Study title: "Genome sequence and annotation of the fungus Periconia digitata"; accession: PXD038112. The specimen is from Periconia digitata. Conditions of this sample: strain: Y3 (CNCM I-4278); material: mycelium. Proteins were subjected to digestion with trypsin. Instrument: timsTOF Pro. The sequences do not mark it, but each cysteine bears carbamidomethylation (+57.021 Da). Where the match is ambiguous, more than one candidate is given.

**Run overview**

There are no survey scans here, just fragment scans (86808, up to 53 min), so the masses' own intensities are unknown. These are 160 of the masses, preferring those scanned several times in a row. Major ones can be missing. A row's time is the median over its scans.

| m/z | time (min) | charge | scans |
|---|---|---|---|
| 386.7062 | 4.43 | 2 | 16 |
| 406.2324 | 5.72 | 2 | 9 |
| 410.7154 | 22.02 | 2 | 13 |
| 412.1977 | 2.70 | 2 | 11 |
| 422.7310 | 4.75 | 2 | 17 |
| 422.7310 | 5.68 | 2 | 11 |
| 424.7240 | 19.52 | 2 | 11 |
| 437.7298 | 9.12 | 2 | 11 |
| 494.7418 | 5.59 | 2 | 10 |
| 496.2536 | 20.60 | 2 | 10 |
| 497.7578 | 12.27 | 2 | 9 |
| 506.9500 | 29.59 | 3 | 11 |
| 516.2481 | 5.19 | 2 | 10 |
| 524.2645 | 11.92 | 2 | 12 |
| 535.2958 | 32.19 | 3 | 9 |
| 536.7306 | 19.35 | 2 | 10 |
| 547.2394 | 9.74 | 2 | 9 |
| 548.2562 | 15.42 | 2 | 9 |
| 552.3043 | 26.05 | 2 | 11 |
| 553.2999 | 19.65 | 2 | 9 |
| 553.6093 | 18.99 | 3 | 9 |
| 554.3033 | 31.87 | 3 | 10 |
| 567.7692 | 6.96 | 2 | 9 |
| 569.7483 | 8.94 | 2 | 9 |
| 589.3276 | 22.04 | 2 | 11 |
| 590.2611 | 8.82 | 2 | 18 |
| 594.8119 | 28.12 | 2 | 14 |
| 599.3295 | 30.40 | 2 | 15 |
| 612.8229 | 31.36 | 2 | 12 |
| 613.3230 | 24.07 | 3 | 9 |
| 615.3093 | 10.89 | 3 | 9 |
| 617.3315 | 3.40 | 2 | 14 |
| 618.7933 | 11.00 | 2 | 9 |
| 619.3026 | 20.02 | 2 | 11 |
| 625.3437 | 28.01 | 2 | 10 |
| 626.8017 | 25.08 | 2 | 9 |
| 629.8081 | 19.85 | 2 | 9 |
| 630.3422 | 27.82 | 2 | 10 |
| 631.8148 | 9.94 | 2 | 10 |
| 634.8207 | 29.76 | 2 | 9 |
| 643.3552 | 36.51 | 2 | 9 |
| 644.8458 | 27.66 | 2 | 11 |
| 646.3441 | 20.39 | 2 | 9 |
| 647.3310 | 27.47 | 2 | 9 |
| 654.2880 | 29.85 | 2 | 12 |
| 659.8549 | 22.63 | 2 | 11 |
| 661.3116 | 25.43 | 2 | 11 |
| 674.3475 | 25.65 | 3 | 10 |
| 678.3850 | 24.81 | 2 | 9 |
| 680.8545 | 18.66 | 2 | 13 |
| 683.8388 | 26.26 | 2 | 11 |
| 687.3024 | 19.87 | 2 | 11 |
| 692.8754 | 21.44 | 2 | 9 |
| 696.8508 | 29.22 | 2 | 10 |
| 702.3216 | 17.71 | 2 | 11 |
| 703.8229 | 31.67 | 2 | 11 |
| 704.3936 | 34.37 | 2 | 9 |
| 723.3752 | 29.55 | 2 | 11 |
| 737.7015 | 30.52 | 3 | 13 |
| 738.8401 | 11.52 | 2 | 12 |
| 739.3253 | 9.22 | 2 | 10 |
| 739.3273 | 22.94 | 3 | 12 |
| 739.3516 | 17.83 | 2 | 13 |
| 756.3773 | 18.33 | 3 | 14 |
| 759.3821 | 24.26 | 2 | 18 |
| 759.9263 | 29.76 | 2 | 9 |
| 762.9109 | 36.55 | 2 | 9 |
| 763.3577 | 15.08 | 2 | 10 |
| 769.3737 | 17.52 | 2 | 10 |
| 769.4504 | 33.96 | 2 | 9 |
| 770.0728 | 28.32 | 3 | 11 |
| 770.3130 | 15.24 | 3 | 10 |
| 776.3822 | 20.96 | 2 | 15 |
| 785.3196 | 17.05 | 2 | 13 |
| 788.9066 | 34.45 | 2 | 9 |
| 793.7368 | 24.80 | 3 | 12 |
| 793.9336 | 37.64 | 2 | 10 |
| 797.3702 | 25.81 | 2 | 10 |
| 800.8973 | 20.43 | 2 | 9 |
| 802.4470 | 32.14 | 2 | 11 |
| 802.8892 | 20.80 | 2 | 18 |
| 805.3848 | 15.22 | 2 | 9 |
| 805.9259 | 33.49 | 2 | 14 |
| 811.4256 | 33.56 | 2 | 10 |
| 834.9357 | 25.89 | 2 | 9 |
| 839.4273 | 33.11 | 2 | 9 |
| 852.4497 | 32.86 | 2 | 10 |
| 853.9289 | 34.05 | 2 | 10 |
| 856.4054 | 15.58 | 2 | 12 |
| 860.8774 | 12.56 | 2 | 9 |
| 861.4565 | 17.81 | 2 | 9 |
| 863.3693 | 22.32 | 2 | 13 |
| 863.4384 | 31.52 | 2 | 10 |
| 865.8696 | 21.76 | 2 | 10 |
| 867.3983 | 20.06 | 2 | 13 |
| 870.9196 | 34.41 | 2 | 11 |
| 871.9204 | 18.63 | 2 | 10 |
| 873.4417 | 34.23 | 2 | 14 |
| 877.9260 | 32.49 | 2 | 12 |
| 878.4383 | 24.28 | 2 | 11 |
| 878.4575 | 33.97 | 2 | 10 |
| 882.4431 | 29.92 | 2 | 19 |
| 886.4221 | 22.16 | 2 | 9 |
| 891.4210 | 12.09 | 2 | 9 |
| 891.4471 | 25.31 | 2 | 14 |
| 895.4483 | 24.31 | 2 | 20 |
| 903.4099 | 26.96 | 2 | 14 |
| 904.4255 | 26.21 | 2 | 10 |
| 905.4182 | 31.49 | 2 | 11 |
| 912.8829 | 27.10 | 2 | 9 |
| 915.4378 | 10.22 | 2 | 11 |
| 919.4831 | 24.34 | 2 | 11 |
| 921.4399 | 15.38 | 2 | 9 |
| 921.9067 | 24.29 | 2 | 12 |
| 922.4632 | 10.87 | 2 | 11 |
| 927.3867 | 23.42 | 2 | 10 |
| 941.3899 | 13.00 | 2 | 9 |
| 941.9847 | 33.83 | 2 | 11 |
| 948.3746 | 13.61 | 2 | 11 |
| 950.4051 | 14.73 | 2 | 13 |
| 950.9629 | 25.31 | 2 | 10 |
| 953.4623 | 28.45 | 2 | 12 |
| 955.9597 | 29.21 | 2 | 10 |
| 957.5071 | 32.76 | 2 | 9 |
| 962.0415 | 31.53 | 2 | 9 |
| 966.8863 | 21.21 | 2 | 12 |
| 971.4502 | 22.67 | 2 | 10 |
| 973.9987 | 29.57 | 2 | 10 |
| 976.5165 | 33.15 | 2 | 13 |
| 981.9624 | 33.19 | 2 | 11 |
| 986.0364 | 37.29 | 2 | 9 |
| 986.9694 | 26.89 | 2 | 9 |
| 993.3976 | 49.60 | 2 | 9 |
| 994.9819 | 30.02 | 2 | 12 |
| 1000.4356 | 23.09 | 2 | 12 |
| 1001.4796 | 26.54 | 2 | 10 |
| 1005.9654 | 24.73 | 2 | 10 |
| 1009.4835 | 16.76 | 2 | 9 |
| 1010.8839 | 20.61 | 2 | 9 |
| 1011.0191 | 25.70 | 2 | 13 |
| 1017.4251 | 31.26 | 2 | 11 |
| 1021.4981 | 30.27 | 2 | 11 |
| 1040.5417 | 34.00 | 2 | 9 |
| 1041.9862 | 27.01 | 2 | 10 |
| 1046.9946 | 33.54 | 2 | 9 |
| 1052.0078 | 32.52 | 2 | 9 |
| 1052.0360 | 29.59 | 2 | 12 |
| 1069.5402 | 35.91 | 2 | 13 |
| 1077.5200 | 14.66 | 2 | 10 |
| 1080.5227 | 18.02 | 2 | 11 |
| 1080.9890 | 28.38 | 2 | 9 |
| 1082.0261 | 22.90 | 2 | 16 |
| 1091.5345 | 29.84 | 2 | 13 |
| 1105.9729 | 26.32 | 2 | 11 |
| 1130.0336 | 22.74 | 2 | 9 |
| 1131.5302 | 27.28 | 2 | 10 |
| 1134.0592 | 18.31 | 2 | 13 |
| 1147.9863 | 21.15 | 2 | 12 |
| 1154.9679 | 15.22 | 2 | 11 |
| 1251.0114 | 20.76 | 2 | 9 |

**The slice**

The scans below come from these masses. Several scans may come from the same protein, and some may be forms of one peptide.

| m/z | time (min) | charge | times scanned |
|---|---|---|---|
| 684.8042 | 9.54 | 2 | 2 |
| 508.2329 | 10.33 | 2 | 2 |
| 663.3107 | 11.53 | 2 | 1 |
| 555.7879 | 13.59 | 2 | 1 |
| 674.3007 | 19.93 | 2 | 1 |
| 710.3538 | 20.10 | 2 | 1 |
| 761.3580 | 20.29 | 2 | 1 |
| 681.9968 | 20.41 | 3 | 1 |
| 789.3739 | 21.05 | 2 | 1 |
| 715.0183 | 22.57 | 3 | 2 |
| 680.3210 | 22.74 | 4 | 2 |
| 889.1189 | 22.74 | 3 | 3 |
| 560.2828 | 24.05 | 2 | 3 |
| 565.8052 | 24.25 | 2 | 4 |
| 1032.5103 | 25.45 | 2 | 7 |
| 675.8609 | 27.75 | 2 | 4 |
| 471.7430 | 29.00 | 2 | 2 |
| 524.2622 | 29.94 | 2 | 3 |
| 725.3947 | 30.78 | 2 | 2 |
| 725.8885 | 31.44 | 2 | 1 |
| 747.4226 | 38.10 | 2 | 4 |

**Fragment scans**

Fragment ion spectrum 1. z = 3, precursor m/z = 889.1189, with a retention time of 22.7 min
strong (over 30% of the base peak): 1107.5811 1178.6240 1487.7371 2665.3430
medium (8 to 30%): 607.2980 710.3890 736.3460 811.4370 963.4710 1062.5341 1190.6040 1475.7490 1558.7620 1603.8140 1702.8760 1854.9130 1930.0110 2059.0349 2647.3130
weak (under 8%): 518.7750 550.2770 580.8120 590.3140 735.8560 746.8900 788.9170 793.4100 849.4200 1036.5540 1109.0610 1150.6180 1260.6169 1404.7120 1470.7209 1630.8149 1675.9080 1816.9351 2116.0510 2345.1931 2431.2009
Suggested sequence: ANRPSALTPGAAAPEAQVNIEGTGASSK
Confidence: 0.99
From: Glucose-6-phosphate 1-epimerase (PDIGIT_LOCUS3579, A0A9W4U8V6)
Fragment annotation: {"550.28": "y6", "607.30": "y7 +G", "736.35": "y8 +E", "849.42": "y9 +I", "963.47": "y10 +N", "1062.53": "y11 +V", "1190.60": "y12 +Q", "1487.74": "y15 +PEA", "1558.76": "y16 +A", "1854.91": "y20", "710.39": "b7", "811.44": "b8 +T", "1036.55": "b11 +PGA", "518.78": "b11^2", "1107.58": "b12 +A", "1178.62": "b13 +A", "1404.71": "b15 +PE", "1475.75": "b16 +A", "1603.81": "b17 +Q", "1702.88": "b18 +V", "1816.94": "b19 +N", "1930.01": "b20 +I", "2059.03": "b21 +E", "2116.05": "b22 +G", "1109.06": "b23^2 +T", "2345.19": "b25 +GA", "1470.72": "y15-17", "735.86": "y15-17^2", "580.81": "b13-18^2", "793.41": "b17-18^2", "1150.62": "a13", "2665.34": "precursor"}

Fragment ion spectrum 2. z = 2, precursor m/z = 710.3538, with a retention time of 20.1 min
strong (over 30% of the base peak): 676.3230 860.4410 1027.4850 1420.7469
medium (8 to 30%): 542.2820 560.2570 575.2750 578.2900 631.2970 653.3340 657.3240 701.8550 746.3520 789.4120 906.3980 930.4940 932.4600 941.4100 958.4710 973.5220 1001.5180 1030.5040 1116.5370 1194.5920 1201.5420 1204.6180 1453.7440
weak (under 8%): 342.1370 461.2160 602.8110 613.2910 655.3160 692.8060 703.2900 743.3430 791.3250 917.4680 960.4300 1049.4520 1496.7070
Suggested sequence: SQSGSLAITGEVDR
Confidence: 0.90
From: Glucose-6-phosphate 1-epimerase (PDIGIT_LOCUS3579, A0A9W4U8V6)
Fragment annotation: {"575.28": "y5", "676.32": "y6 +T", "789.41": "y7 +I", "860.44": "y8 +A", "973.52": "y9 +L", "1204.62": "y12 +SGS", "602.81": "y12^2", "560.26": "b6", "631.30": "b7 +A", "342.14": "b4-18", "613.29": "b7-18", "701.86": "precursor-17^2"}

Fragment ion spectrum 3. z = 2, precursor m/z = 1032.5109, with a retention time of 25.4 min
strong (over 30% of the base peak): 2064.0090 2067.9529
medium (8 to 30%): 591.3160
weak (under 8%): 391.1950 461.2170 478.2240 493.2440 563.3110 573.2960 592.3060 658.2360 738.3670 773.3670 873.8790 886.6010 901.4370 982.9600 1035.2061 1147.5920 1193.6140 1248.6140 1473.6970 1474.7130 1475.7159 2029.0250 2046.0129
Suggested sequence: VYQSIPQSTTSVVEDGTPR
Confidence: 0.90
From: Glucose-6-phosphate 1-epimerase (PDIGIT_LOCUS3579, A0A9W4U8V6)
Fragment annotation: {"773.37": "y7", "1248.61": "y12", "1473.70": "y14 +PQ", "901.44": "y17^2 +QSI", "982.96": "y18^2 +Y", "391.20": "b3 +VYQ", "478.22": "b4 +S", "591.32": "b5 +I", "573.30": "b5-18", "563.31": "a5", "2064.01": "precursor", "1474.71": "y14 M+1", "1475.72": "y14 M+2"}

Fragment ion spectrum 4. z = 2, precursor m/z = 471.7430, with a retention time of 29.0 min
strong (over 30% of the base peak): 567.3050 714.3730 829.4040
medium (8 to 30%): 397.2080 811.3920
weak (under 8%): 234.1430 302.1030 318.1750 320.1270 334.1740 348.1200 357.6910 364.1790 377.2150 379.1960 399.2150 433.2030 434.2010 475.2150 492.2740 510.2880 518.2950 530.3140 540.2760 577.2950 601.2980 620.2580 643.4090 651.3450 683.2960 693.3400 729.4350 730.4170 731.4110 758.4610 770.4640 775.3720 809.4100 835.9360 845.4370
Suggested sequence: LDFGLYSK
Confidence: 0.99
From: Glucose-6-phosphate 1-epimerase (PDIGIT_LOCUS3579, A0A9W4U8V6)
Fragment annotation: {"234.14": "y2 +SK", "397.21": "y3 +Y", "510.29": "y4 +L", "567.31": "y5 +G", "714.37": "y6 +F", "357.69": "y6^2", "829.40": "y7 +D", "433.20": "b4", "379.20": "y3-18", "492.27": "y4-18", "811.39": "y7-18", "334.17": "internal GLY"}

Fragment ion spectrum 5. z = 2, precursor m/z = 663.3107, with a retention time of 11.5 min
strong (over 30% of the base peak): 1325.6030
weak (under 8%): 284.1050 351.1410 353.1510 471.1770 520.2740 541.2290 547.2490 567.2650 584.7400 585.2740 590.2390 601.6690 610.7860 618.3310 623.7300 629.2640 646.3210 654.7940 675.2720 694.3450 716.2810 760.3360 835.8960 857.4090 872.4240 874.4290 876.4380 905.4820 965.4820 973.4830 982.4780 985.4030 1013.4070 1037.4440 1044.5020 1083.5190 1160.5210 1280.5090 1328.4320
Suggested sequence: SGHATSSLPQHGF
Confidence: 0.85
Not ruled out: anything else (0.15)
From: Glucose-6-phosphate 1-epimerase (PDIGIT_LOCUS3579, A0A9W4U8V6)
Fragment annotation: {"585.27": "y5", "872.42": "y8 +SSL", "973.48": "y9 +T", "1044.50": "y10 +A", "353.15": "b4", "541.23": "b6 +TS", "1160.52": "b12", "610.79": "y12-18^2", "654.79": "precursor-17^2"}

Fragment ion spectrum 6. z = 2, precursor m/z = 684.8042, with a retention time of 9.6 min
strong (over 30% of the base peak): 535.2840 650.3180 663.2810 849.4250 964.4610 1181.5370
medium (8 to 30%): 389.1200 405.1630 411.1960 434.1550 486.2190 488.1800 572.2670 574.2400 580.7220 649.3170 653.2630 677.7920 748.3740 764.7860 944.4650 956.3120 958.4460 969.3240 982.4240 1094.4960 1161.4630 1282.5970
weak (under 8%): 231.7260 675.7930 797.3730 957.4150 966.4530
Suggested sequence: STSEDTVDSNSVK
Confidence: 0.90
From: Glucose-6-phosphate 1-epimerase (PDIGIT_LOCUS3579, A0A9W4U8V6)
Fragment annotation: {"649.32": "y6", "964.46": "y9 +DTV", "405.16": "b4"}

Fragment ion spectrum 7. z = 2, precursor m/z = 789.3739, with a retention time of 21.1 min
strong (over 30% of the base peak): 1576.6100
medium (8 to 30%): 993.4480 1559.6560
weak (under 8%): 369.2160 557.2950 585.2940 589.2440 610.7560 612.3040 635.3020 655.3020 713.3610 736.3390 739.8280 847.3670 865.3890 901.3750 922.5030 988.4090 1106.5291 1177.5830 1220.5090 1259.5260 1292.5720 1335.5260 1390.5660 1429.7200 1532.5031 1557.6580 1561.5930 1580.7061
Suggested sequence: VWDAIQETNESASK
Confidence: 0.90
From: TFIID subunit TAF5 NTD2 domain-containing protein (PDIGIT_LOCUS11661, A0A9W4UPC7)
Fragment annotation: {"635.30": "y6", "736.34": "y7 +T", "865.39": "y8 +E", "993.45": "y9 +Q", "1106.53": "y10 +I", "1177.58": "y11 +A", "1292.57": "y12 +D", "739.83": "y13^2 +W", "585.29": "b5", "713.36": "b6 +Q", "847.37": "y8-18"}

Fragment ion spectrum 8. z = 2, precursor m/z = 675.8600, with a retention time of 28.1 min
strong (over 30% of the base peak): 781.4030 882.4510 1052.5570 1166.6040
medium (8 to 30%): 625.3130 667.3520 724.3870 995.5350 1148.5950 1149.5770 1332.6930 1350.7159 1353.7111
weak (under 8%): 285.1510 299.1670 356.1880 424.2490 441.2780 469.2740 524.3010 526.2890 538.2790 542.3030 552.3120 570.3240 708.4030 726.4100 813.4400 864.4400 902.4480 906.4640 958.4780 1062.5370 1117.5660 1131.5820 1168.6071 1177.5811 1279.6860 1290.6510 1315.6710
Suggested sequence: AINGLTGVSYIDK
Confidence: 0.99
From: Glucose-6-phosphate 1-epimerase (PDIGIT_LOCUS3579, A0A9W4U8V6)
Fragment annotation: {"538.28": "y4", "625.31": "y5 +S", "724.39": "y6 +V", "781.40": "y7 +G", "882.45": "y8 +T", "995.54": "y9 +L", "1052.56": "y10 +G", "1166.60": "y11 +N", "1279.69": "y12 +I", "299.17": "b3 +AIN", "356.19": "b4 +G", "469.27": "b5 +L", "570.32": "b6 +T", "726.41": "b8 +GV", "813.44": "b9 +S", "864.44": "y8-18", "1148.60": "y11-18", "1149.58": "y11-17", "552.31": "b6-18", "708.40": "b8-18", "958.48": "b10-18", "441.28": "a5", "667.35": "precursor-17^2", "1350.72": "precursor"}

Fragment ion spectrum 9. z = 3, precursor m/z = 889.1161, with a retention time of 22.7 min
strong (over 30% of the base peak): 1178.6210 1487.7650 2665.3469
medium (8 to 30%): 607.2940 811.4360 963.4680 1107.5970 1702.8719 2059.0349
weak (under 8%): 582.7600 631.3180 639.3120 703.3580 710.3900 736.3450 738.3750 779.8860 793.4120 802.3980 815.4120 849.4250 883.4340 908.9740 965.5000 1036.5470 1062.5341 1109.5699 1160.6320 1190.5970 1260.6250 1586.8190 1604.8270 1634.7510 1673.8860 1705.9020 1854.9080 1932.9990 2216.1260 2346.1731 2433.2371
The same precursor as scan 1 and at about the same time. Shared peaks include scan 1's b21, y7, y8, y9, y10, y11, y12 and y20.
Suggested sequence: ANRPSALTPGAAAPEAQVNIEGTGASSK
Confidence: 0.90
From: Glucose-6-phosphate 1-epimerase (PDIGIT_LOCUS3579, A0A9W4U8V6)
Fragment annotation: {"607.29": "y7", "736.35": "y8 +E", "849.43": "y9 +I", "963.47": "y10 +N", "1062.53": "y11 +V", "1190.60": "y12 +Q", "631.32": "y13^2 +A", "779.89": "y16^2 +APE", "815.41": "y17^2 +A", "1854.91": "y20 +PGA", "710.39": "b7", "811.44": "b8 +T", "965.50": "b10 +PG", "1036.55": "b11 +A", "1107.60": "b12 +A", "1178.62": "b13 +A", "738.38": "b16^2 +PEA", "802.40": "b17^2 +Q", "1702.87": "b18 +V", "908.97": "b19^2 +N", "2059.03": "b21 +IE", "793.41": "b17-18^2", "883.43": "precursor-17^3", "2665.35": "precursor"}

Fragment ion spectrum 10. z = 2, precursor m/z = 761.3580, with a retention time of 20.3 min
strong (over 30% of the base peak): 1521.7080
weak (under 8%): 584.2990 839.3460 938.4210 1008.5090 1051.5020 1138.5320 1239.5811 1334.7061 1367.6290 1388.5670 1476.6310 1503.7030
Suggested sequence: PGQTSLVDEYEQR
Confidence: 0.90
From: TFIID subunit TAF5 NTD2 domain-containing protein (PDIGIT_LOCUS11661, A0A9W4UPC7)
Fragment annotation: {"839.35": "y6", "938.42": "y7 +V", "1051.50": "y8 +L", "1138.53": "y9 +S", "1239.58": "y10 +T", "1367.63": "y11 +Q", "584.30": "b6", "1521.71": "precursor"}

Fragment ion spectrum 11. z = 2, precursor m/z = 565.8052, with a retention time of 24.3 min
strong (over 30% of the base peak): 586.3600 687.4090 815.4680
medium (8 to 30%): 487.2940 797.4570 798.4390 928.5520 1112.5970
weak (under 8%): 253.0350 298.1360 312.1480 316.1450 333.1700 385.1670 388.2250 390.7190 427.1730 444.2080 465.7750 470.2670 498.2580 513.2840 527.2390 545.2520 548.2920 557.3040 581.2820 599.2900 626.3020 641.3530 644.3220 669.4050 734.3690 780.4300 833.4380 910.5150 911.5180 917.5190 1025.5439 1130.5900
Suggested sequence: DSLQTVVNVR
Confidence: 0.99
From: Glucose-6-phosphate 1-epimerase (PDIGIT_LOCUS3579, A0A9W4U8V6)
Fragment annotation: {"388.23": "y3 +NVR", "487.29": "y4 +V", "586.36": "y5 +V", "687.41": "y6 +T", "815.47": "y7 +Q", "928.55": "y8 +L", "316.15": "b3 +DSL", "444.21": "b4 +Q", "545.25": "b5 +T", "644.32": "b6 +V", "470.27": "y4-17", "669.41": "y6-18", "797.46": "y7-18", "798.44": "y7-17", "911.52": "y8-17", "298.14": "b3-18", "427.17": "b4-17", "527.24": "b5-18", "626.30": "b6-18", "557.30": "precursor-17^2"}

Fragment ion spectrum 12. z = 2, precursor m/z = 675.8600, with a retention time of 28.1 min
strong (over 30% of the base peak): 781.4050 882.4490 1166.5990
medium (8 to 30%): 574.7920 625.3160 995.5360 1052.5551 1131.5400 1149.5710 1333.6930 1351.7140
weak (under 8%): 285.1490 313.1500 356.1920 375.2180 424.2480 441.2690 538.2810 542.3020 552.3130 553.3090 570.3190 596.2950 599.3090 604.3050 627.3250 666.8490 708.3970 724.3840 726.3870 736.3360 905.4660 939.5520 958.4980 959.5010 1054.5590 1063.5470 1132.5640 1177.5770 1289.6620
The same precursor as scan 8 and at about the same time. Recurring here: scan 8's y4, y5, y6, y7, y8, y9, y10 and y11.
Suggested sequence: AINGLTGVSYIDK
Confidence: 0.99
From: Glucose-6-phosphate 1-epimerase (PDIGIT_LOCUS3579, A0A9W4U8V6)
Fragment annotation: {"375.22": "y3 +IDK", "538.28": "y4 +Y", "625.32": "y5 +S", "724.38": "y6 +V", "781.41": "y7 +G", "882.45": "y8 +T", "995.54": "y9 +L", "1052.56": "y10 +G", "1166.60": "y11 +N", "356.19": "b4", "570.32": "b6 +LT", "1149.57": "y11-17", "574.79": "y11-18^2", "552.31": "b6-18", "708.40": "b8-18", "958.50": "b10-18", "959.50": "b10-18 M+1"}

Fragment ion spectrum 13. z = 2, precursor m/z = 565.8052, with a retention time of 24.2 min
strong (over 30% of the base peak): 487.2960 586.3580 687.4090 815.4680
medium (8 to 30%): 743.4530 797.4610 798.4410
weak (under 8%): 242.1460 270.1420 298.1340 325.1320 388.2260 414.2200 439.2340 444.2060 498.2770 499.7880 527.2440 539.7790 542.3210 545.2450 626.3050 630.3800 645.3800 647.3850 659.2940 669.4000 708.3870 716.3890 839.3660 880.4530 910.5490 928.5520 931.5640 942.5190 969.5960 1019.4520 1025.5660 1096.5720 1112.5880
The same precursor as scan 11 and at about the same time. Recurring here: scan 11's b4, y3, y4, y5, y6, y7 and y8.
Suggested sequence: DSLQTVVNVR
Confidence: 0.99
From: Glucose-6-phosphate 1-epimerase (PDIGIT_LOCUS3579, A0A9W4U8V6)
Fragment annotation: {"388.23": "y3 +NVR", "487.30": "y4 +V", "586.36": "y5 +V", "687.41": "y6 +T", "815.47": "y7 +Q", "928.55": "y8 +L", "444.21": "b4", "669.40": "y6-18", "797.46": "y7-18", "798.44": "y7-17", "910.55": "y8-18", "298.13": "b3-18", "527.24": "b5-18", "626.31": "b6-18", "242.15": "internal LQ"}

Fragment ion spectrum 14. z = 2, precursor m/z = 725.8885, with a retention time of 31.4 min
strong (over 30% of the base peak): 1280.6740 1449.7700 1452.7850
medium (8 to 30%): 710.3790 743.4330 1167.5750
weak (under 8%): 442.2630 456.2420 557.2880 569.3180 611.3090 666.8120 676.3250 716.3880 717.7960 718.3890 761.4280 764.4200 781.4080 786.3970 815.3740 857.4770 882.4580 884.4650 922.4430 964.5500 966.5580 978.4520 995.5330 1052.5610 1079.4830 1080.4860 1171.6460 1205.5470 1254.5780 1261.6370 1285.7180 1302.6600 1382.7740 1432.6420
Relative to scan 8, the neutral mass is about 100.06 Da heavier. Recurring here: that scan's y7, y8, y9 and y10. Shifted by that mass: scan 8's b4 to 456.24 (b5 here), b5 to 569.32 (b6 here).
Suggested sequence: VAIN[+0.9840]GLTGVSYIDK
Confidence: 0.90
From: Glucose-6-phosphate 1-epimerase (PDIGIT_LOCUS3579, A0A9W4U8V6)
Fragment annotation: {"781.41": "y7", "882.46": "y8 +T", "995.53": "y9 +L", "1052.56": "y10 +G", "1167.58": "y11 +N[+0.9840]", "1280.67": "y12 +I", "456.24": "b5", "569.32": "b6 +L", "710.38": "b8-17", "1171.65": "b12-18"}

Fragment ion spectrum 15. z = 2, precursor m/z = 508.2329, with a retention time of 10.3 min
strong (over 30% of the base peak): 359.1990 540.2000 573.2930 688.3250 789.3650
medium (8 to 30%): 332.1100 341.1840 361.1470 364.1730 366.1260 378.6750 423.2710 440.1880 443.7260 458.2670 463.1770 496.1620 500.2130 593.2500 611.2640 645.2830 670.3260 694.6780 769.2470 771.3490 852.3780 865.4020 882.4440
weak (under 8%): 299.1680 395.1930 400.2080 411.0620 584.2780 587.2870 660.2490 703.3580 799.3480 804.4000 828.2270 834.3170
Suggested sequence: EPTDDVPSR
Confidence: 0.99
From: TFIID subunit TAF5 NTD2 domain-containing protein (PDIGIT_LOCUS11661, A0A9W4UPC7)
Fragment annotation: {"359.20": "y3 +PSR", "458.27": "y4 +V", "573.29": "y5 +D", "688.33": "y6 +D", "789.37": "y7 +T", "771.35": "y7-18"}

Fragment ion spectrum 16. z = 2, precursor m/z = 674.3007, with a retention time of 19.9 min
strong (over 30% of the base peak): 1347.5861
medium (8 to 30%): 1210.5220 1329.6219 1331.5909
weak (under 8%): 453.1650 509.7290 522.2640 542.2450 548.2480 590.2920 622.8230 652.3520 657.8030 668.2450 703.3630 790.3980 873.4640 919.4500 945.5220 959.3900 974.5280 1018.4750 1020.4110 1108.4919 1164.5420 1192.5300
Suggested sequence: no peptide assigned

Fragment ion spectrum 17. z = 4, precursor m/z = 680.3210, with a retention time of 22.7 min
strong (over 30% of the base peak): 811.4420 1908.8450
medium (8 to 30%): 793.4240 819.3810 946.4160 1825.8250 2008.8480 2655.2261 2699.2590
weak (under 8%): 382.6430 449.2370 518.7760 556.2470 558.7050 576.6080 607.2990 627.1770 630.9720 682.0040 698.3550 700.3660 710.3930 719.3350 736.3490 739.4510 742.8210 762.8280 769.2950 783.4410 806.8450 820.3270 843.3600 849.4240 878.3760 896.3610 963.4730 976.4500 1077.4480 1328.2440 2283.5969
Suggested sequence: ANRPSALTPGAAAPEAQVNIEGTGASSK with an iron(III) ion in place of three protons (+52.911 Da) (unlocalised)
Confidence: 0.40
Not ruled out: anything else (0.60)
From: Glucose-6-phosphate 1-epimerase (PDIGIT_LOCUS3579, A0A9W4U8V6), if the peptide is right
Fragment annotation: {"449.24": "y5", "607.30": "y7 +GT", "736.35": "y8 +E", "849.42": "y9 +I", "963.47": "y10 +N", "2008.85": "y21", "710.39": "b7", "811.44": "b8 +T", "518.78": "b11^2 +PGA", "793.42": "b8-18", "783.44": "a8"}

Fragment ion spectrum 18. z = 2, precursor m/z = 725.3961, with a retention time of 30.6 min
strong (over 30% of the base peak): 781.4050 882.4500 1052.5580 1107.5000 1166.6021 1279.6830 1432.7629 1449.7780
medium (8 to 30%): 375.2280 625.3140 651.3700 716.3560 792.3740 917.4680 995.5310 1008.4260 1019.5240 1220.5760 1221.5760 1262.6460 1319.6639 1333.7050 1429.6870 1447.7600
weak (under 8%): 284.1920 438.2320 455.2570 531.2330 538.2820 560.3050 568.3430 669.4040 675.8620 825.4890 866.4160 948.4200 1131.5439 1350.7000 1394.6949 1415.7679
Relative to scan 14, the neutral mass is about 0.98 Da lighter. Recurring here: that scan's y7, y8, y9 and y10. Moved by the same mass: that scan's b5 to 455.26, b6 to 568.34, y11 to 1166.60, y12 to 1279.68.
Suggested sequence: VAINGLTGVSYIDK
Confidence: 0.99
From: Glucose-6-phosphate 1-epimerase (PDIGIT_LOCUS3579, A0A9W4U8V6)
Fragment annotation: {"375.23": "y3 +IDK", "538.28": "y4 +Y", "625.31": "y5 +S", "781.41": "y7 +GV", "882.45": "y8 +T", "995.53": "y9 +L", "1052.56": "y10 +G", "1166.60": "y11 +N", "1279.68": "y12 +I", "1350.70": "y13 +A", "675.86": "y13^2", "284.19": "b3 +VAI", "455.26": "b5 +NG", "568.34": "b6 +L", "825.49": "b9 +TGV", "1262.65": "y12-17", "1333.71": "y13-17", "438.23": "b5-17", "651.37": "b7-18", "1449.78": "precursor"}

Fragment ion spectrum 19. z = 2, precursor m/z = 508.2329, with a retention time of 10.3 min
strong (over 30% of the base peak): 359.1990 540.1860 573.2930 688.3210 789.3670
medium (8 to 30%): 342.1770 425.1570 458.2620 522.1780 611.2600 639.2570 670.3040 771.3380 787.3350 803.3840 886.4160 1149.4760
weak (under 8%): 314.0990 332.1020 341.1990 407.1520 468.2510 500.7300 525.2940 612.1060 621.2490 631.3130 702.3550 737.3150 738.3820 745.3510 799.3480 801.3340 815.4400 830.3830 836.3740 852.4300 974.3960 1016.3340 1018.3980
Same precursor as scan 15 and at about the same time. Recurring here: scan 15's y3, y4, y5, y6 and y7.
Suggested sequence: EPTDDVPSR
Confidence: 0.99
From: TFIID subunit TAF5 NTD2 domain-containing protein (PDIGIT_LOCUS11661, A0A9W4UPC7)
Fragment annotation: {"359.20": "y3 +PSR", "458.26": "y4 +V", "573.29": "y5 +D", "688.32": "y6 +D", "789.37": "y7 +T", "886.42": "y8 +P", "342.18": "y3-17", "670.30": "y6-18", "425.16": "b4-18", "540.19": "b5-18", "639.26": "b6-18"}

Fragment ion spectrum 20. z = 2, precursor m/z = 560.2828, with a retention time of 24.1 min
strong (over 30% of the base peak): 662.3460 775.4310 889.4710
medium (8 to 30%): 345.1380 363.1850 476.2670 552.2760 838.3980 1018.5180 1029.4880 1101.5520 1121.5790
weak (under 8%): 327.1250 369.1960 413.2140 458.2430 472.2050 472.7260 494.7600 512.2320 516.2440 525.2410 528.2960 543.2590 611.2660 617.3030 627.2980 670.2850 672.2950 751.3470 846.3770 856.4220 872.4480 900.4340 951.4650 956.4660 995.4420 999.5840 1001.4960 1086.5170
Suggested sequence: TENLWLSEK
Confidence: 0.99
From: Glucose-6-phosphate 1-epimerase (PDIGIT_LOCUS3579, A0A9W4U8V6)
Fragment annotation: {"363.19": "y3 +SEK", "476.27": "y4 +L", "662.35": "y5 +W", "775.43": "y6 +L", "889.47": "y7 +N", "1018.52": "y8 +E", "345.14": "b3 +TEN", "872.45": "y7-17", "1001.50": "y8-17", "327.13": "b3-18", "516.24": "internal WLSE"}

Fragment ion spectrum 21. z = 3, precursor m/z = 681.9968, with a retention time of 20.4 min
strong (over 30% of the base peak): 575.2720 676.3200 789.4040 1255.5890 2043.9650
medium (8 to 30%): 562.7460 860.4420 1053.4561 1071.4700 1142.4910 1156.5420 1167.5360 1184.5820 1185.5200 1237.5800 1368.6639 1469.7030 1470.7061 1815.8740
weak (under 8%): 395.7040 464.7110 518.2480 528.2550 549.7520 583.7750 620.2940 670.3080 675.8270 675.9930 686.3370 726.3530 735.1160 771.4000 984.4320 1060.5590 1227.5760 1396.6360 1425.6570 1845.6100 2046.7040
Compared with scan 2, this peptide measures about 624.28 Da heavier. Shared peaks include scan 2's y5, y6, y7 and y8. Moved by the same mass: that scan's b7 to 1255.59 (b13 here).
Suggested sequence: LDASTHSQSGSLAITGEVDR
Confidence: 0.90
From: Glucose-6-phosphate 1-epimerase (PDIGIT_LOCUS3579, A0A9W4U8V6)
Fragment annotation: {"518.25": "y4", "575.27": "y5 +G", "676.32": "y6 +T", "789.40": "y7 +I", "860.44": "y8 +A", "1060.56": "y10 +SL", "1815.87": "y18", "984.43": "b10", "1071.47": "b11 +S", "1255.59": "b13 +LA", "1368.66": "b14 +I", "1469.70": "b15 +T", "771.40": "y7-18", "1053.46": "b11-18", "1167.54": "b12-17", "583.78": "b12-18^2", "1237.58": "b13-18", "675.83": "b14-18^2", "726.35": "b15-18^2", "675.99": "precursor-18^3", "1470.71": "b15 M+1"}

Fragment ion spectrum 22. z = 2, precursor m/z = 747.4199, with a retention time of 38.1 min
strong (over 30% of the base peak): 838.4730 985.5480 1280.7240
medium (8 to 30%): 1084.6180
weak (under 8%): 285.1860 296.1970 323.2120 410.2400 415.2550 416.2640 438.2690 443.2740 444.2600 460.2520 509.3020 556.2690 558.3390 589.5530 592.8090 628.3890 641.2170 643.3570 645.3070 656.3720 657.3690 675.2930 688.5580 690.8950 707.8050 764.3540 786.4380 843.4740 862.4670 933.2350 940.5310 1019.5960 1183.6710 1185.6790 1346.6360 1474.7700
Suggested sequence: GGVPVVFPVFGPPPK
Confidence: 0.90
From: Glucose-6-phosphate 1-epimerase (PDIGIT_LOCUS3579, A0A9W4U8V6)
Fragment annotation: {"438.27": "y4", "838.47": "y8", "985.55": "y9 +F", "1084.62": "y10 +V", "1183.67": "y11 +V", "1280.72": "y12 +P", "410.24": "b5", "509.30": "b6 +V", "656.37": "b7 +F", "296.20": "internal VPV"}

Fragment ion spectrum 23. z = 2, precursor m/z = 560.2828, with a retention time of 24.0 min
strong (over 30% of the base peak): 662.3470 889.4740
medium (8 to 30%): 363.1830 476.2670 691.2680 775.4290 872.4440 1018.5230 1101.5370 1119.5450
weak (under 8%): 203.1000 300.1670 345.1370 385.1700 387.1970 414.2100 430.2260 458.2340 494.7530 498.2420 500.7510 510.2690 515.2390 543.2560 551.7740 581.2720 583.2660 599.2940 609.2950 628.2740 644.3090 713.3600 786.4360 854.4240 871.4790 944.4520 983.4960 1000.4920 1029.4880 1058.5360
Same precursor as scan 20 and at about the same time. The peaks in common include that scan's b3, y3, y4, y5, y6, y7 and y8.
Suggested sequence: TENLWLSEK
Confidence: 0.99
From: Glucose-6-phosphate 1-epimerase (PDIGIT_LOCUS3579, A0A9W4U8V6)
Fragment annotation: {"363.18": "y3 +SEK", "476.27": "y4 +L", "662.35": "y5 +W", "775.43": "y6 +L", "889.47": "y7 +N", "1018.52": "y8 +E", "345.14": "b3 +TEN", "644.31": "b5 +LW", "871.48": "y7-18", "872.44": "y7-17", "1000.49": "y8-18", "500.75": "y8-18^2", "203.10": "a2", "551.77": "precursor-17^2", "300.17": "internal LW", "387.20": "internal WLS", "414.21": "internal NLW", "543.26": "internal ENLW"}

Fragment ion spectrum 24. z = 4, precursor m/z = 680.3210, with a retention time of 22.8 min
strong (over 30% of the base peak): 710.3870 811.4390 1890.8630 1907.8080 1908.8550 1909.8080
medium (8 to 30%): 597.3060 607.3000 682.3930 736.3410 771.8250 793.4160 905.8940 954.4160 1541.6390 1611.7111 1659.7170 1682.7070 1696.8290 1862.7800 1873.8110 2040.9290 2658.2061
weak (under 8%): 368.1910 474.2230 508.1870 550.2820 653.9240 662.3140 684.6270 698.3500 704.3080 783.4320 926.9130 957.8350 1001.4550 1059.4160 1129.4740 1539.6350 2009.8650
Suggested sequence: ANRPSALTPGAAAPEAQVNIEGTGASSK and an iron(III) ion in place of three protons (+52.911 Da), position not fixed by the fragments
Confidence: 0.40
Not ruled out: anything else (0.60)
From: Glucose-6-phosphate 1-epimerase (PDIGIT_LOCUS3579, A0A9W4U8V6), if the peptide is right
Fragment annotation: {"550.28": "y6", "607.30": "y7 +G", "736.34": "y8 +E", "1682.71": "y17", "905.89": "y19^2 +GA", "1907.81": "y20 +P", "954.42": "y20^2", "597.31": "b6", "710.39": "b7 +L", "811.44": "b8 +T", "793.42": "b8-18", "926.91": "b19-17^2", "682.39": "a7", "368.19": "internal PGAAA"}

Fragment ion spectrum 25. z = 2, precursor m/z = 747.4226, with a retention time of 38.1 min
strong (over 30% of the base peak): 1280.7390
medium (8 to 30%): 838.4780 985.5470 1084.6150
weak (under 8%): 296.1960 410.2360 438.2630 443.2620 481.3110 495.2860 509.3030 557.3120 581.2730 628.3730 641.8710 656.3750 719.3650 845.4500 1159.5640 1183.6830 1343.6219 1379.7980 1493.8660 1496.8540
The same precursor as scan 22 and at about the same time. The peaks in common include scan 22's b6, b7, y4, y8, y9, y10, y11 and y12.
Suggested sequence: GGVPVVFPVFGPPPK
Confidence: 0.99
From: Glucose-6-phosphate 1-epimerase (PDIGIT_LOCUS3579, A0A9W4U8V6)
Fragment annotation: {"438.26": "y4", "495.29": "y5 +G", "838.48": "y8 +PVF", "985.55": "y9 +F", "1084.62": "y10 +V", "1183.68": "y11 +V", "1280.74": "y12 +P", "1379.80": "y13 +V", "410.24": "b5", "509.30": "b6 +V", "656.38": "b7 +F", "481.31": "a6", "296.20": "internal VPV", "443.26": "internal PVVF"}

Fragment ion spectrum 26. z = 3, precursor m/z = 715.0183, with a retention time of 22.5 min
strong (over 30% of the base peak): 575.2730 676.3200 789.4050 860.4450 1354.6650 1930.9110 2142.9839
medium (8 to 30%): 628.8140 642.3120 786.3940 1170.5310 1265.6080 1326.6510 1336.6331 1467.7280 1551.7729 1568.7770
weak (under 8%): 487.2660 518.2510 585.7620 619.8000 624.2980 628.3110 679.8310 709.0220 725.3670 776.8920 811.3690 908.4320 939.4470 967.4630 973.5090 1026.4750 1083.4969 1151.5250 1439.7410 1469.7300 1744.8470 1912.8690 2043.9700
Against scan 21, the neutral mass is about 99.06 Da heavier. Recurring here: scan 21's y4, y5, y6, y7 and y8. Shifted by that mass: scan 21's b10 to 1083.50 (b11 here), b11 to 1170.53 (b12 here), b13 to 1354.67 (b14 here), b14 to 1467.73 (b15 here), b15 to 1568.78 (b16 here).
Suggested sequence: VLDASTHSQSGSLAITGEVDR
Confidence: 0.99
From: Glucose-6-phosphate 1-epimerase (PDIGIT_LOCUS3579, A0A9W4U8V6)
Fragment annotation: {"518.25": "y4", "575.27": "y5 +G", "676.32": "y6 +T", "789.41": "y7 +I", "860.45": "y8 +A", "973.51": "y9 +L", "487.27": "y9^2", "1744.85": "y17", "908.43": "y18^2 +A", "1930.91": "y19 +D", "2043.97": "y20 +L", "939.45": "b9", "1026.48": "b10 +S", "1083.50": "b11 +G", "1170.53": "b12 +S", "585.76": "b12^2", "642.31": "b13^2 +L", "1354.67": "b14 +A", "1467.73": "b15 +I", "1568.78": "b16 +T", "1912.87": "y19-18", "1265.61": "b13-18", "1336.63": "b14-18", "725.37": "b15-18^2", "1551.77": "b16-17", "1326.65": "a14", "1439.74": "a15", "709.02": "precursor-18^3"}

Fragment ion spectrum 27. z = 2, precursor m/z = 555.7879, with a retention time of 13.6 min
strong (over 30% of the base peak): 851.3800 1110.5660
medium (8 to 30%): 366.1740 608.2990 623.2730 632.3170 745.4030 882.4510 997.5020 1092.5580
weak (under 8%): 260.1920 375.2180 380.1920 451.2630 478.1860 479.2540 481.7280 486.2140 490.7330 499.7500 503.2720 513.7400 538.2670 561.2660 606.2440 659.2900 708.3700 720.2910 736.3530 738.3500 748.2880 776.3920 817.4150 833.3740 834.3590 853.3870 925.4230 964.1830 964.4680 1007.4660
Suggested sequence: LDHLEQDLK
Confidence: 0.99
From: Major facilitator superfamily (MFS) profile domain-containing protein (PDIGIT_LOCUS12590, A0A9W4UR29)
Fragment annotation: {"260.19": "y2 +LK", "375.22": "y3 +D", "503.27": "y4 +Q", "632.32": "y5 +E", "745.40": "y6 +L", "882.45": "y7 +H", "997.50": "y8 +D", "366.17": "b3 +LDH", "479.25": "b4 +L", "608.30": "b5 +E", "736.35": "b6 +Q", "851.38": "b7 +D", "964.47": "b8 +L", "490.73": "y8-17^2", "833.37": "b7-18", "834.36": "b7-17", "451.26": "a4", "1110.57": "precursor", "486.21": "internal LEQD"}

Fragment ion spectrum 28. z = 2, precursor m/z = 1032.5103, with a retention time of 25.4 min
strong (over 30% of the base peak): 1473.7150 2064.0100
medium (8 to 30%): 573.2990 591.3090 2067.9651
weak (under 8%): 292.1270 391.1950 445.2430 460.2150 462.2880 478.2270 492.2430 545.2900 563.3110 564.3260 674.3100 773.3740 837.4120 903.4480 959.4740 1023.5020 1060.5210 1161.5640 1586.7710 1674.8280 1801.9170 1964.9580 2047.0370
The same precursor as scan 3 and at about the same time. Recurring here: that scan's b3, b4, b5, y7 and y14.
Suggested sequence: VYQSIPQSTTSVVEDGTPR
Confidence: 0.99
From: Glucose-6-phosphate 1-epimerase (PDIGIT_LOCUS3579, A0A9W4U8V6)
Fragment annotation: {"674.31": "y6", "773.37": "y7 +V", "959.47": "y9 +SV", "1060.52": "y10 +T", "1161.56": "y11 +T", "1473.72": "y14 +PQS", "1586.77": "y15 +I", "837.41": "y16^2 +S", "1801.92": "y17 +Q", "1964.96": "y18 +Y", "391.20": "b3 +VYQ", "478.23": "b4 +S", "591.31": "b5 +I", "903.45": "b8 +PQS", "460.22": "b4-18", "573.30": "b5-18", "1023.50": "precursor-18^2", "2064.01": "precursor", "292.13": "internal YQ", "492.24": "internal YQSI"}

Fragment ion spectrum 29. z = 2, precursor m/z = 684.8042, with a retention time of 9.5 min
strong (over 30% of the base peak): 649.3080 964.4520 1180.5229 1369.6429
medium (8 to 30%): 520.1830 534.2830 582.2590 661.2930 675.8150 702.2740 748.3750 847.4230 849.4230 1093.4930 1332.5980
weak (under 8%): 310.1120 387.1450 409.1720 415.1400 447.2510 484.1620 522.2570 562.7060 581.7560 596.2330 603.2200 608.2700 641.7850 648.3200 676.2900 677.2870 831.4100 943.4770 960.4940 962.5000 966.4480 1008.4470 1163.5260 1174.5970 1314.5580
Suggested sequence: STSEDTVDSNSVK
Confidence: 0.99
From: Glucose-6-phosphate 1-epimerase (PDIGIT_LOCUS3579, A0A9W4U8V6)
Fragment annotation: {"447.25": "y4", "534.28": "y5 +S", "649.31": "y6 +D", "748.38": "y7 +V", "849.42": "y8 +T", "964.45": "y9 +D", "1093.49": "y10 +E", "1180.52": "y11 +S", "520.18": "b5", "831.41": "y8-18", "581.76": "y11-18^2", "387.15": "b4-18", "603.22": "b6-18", "676.29": "precursor-17^2"}

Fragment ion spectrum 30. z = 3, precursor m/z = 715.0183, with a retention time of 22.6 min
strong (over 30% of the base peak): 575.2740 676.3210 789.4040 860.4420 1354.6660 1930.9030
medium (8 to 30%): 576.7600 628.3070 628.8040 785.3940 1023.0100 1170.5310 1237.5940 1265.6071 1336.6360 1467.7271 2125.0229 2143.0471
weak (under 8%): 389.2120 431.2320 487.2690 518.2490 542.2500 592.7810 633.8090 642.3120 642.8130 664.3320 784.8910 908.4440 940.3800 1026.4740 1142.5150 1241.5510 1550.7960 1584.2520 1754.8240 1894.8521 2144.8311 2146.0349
The same precursor as scan 26 and at about the same time. Shared peaks include that scan's y4, y5, y6, y7, y8, y9^2, y18^2 and y19.
Suggested sequence: VLDASTHSQSGSLAITGEVDR
Confidence: 0.99
From: Glucose-6-phosphate 1-epimerase (PDIGIT_LOCUS3579, A0A9W4U8V6)
Fragment annotation: {"389.21": "y3 +VDR", "518.25": "y4 +E", "575.27": "y5 +G", "676.32": "y6 +T", "789.40": "y7 +I", "860.44": "y8 +A", "487.27": "y9^2 +L", "908.44": "y18^2", "1930.90": "y19 +D", "1026.47": "b10", "542.25": "b11^2 +G", "1170.53": "b12 +S", "642.31": "b13^2 +L", "1354.67": "b14 +A", "1467.73": "b15 +I", "784.89": "b16^2 +T", "1754.82": "b18 +GE", "576.76": "b12-18^2", "1265.61": "b13-18", "633.81": "b13-17^2", "1336.64": "b14-18", "1550.80": "b16-18", "2143.05": "precursor", "642.81": "b13^2 M+1"}

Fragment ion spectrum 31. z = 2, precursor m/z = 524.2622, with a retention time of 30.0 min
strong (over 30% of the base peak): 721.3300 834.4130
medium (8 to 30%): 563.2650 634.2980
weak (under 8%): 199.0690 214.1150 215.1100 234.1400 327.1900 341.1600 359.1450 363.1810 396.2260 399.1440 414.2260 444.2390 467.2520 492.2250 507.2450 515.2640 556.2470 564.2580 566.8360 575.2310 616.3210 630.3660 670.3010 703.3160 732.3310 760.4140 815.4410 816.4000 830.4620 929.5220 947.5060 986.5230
Suggested sequence: no peptide assigned

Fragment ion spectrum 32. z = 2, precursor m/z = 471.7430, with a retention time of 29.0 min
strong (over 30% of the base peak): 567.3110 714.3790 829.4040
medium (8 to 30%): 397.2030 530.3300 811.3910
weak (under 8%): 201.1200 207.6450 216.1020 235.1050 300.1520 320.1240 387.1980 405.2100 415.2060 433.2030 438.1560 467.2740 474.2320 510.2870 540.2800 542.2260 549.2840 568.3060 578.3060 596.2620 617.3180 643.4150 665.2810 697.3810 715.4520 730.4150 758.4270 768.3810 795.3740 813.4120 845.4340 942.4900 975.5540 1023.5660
The same precursor as scan 4 and at about the same time. Recurring here: that scan's b4, y3, y4, y5, y6 and y7.
Suggested sequence: LDFGLYSK
Confidence: 0.99
From: Glucose-6-phosphate 1-epimerase (PDIGIT_LOCUS3579, A0A9W4U8V6)
Fragment annotation: {"397.20": "y3 +YSK", "510.29": "y4 +L", "567.31": "y5 +G", "714.38": "y6 +F", "829.40": "y7 +D", "415.21": "y7^2", "433.20": "b4", "811.39": "y7-18", "201.12": "a2", "405.21": "a4", "942.49": "precursor", "320.12": "internal DFG"}

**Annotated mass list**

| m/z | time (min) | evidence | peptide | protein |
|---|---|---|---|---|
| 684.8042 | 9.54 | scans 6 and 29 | STSEDTVDSNSVK | Glucose-6-phosphate 1-epimerase (A0A9W4U8V6) |
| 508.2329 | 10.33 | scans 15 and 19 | EPTDDVPSR | TFIID subunit TAF5 NTD2 domain-containing protein (A0A9W4UPC7) |
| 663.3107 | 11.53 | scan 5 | SGHATSSLPQHGF | Glucose-6-phosphate 1-epimerase (A0A9W4U8V6) |
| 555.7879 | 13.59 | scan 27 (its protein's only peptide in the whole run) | LDHLEQDLK | Major facilitator superfamily (MFS) profile domain-containing protein (A0A9W4UR29) (rests on one peptide) |
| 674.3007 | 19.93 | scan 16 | no label | - |
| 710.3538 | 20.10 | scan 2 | SQSGSLAITGEVDR | Glucose-6-phosphate 1-epimerase (A0A9W4U8V6) |
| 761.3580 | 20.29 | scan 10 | PGQTSLVDEYEQR | TFIID subunit TAF5 NTD2 domain-containing protein (A0A9W4UPC7) |
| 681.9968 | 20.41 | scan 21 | LDASTHSQSGSLAITGEVDR | Glucose-6-phosphate 1-epimerase (A0A9W4U8V6) |
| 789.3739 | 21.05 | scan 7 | VWDAIQETNESASK | TFIID subunit TAF5 NTD2 domain-containing protein (A0A9W4UPC7) |
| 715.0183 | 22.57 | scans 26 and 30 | VLDASTHSQSGSLAITGEVDR | Glucose-6-phosphate 1-epimerase (A0A9W4U8V6) |
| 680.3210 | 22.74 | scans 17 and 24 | ANRPSALTPGAAAPEAQVNIEGTGASSK with an iron(III) ion in place of three protons (+52.911 Da) (unlocalised) (only a guess) | Glucose-6-phosphate 1-epimerase (A0A9W4U8V6), if the peptide is right |
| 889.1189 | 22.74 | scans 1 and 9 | ANRPSALTPGAAAPEAQVNIEGTGASSK | Glucose-6-phosphate 1-epimerase (A0A9W4U8V6) |
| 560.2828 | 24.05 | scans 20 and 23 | TENLWLSEK | Glucose-6-phosphate 1-epimerase (A0A9W4U8V6) |
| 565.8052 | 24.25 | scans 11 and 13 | DSLQTVVNVR | Glucose-6-phosphate 1-epimerase (A0A9W4U8V6) |
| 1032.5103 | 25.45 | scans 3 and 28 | VYQSIPQSTTSVVEDGTPR | Glucose-6-phosphate 1-epimerase (A0A9W4U8V6) |
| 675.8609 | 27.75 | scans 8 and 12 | AINGLTGVSYIDK | Glucose-6-phosphate 1-epimerase (A0A9W4U8V6) |
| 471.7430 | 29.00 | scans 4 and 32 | LDFGLYSK | Glucose-6-phosphate 1-epimerase (A0A9W4U8V6) |
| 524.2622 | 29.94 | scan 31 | no label | - |
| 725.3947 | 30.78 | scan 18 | VAINGLTGVSYIDK | Glucose-6-phosphate 1-epimerase (A0A9W4U8V6) |
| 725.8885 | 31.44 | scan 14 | VAIN[+0.9840]GLTGVSYIDK | Glucose-6-phosphate 1-epimerase (A0A9W4U8V6) |
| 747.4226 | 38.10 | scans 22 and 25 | GGVPVVFPVFGPPPK | Glucose-6-phosphate 1-epimerase (A0A9W4U8V6) |

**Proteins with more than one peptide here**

- Scans 1, 2, 3, 4, 5, 6, 8, 9, 11, 12, 13, 14, 18, 20, 21, 22, 23, 25, 26, 28, 29, 30 and 32: 13 peptides of Glucose-6-phosphate 1-epimerase (PDIGIT_LOCUS3579, A0A9W4U8V6). These scans cover residues 5-32, 62-70, 81-108, 120-140, 165-174 and 199-252 of its 318 residues. Scans 17 and 24 may belong here too.
- Scans 7, 10, 15 and 19: 3 peptides of TFIID subunit TAF5 NTD2 domain-containing protein (PDIGIT_LOCUS11661, A0A9W4UPC7). These scans cover residues 433-445, 449-457 and 770-783 of its 857 residues.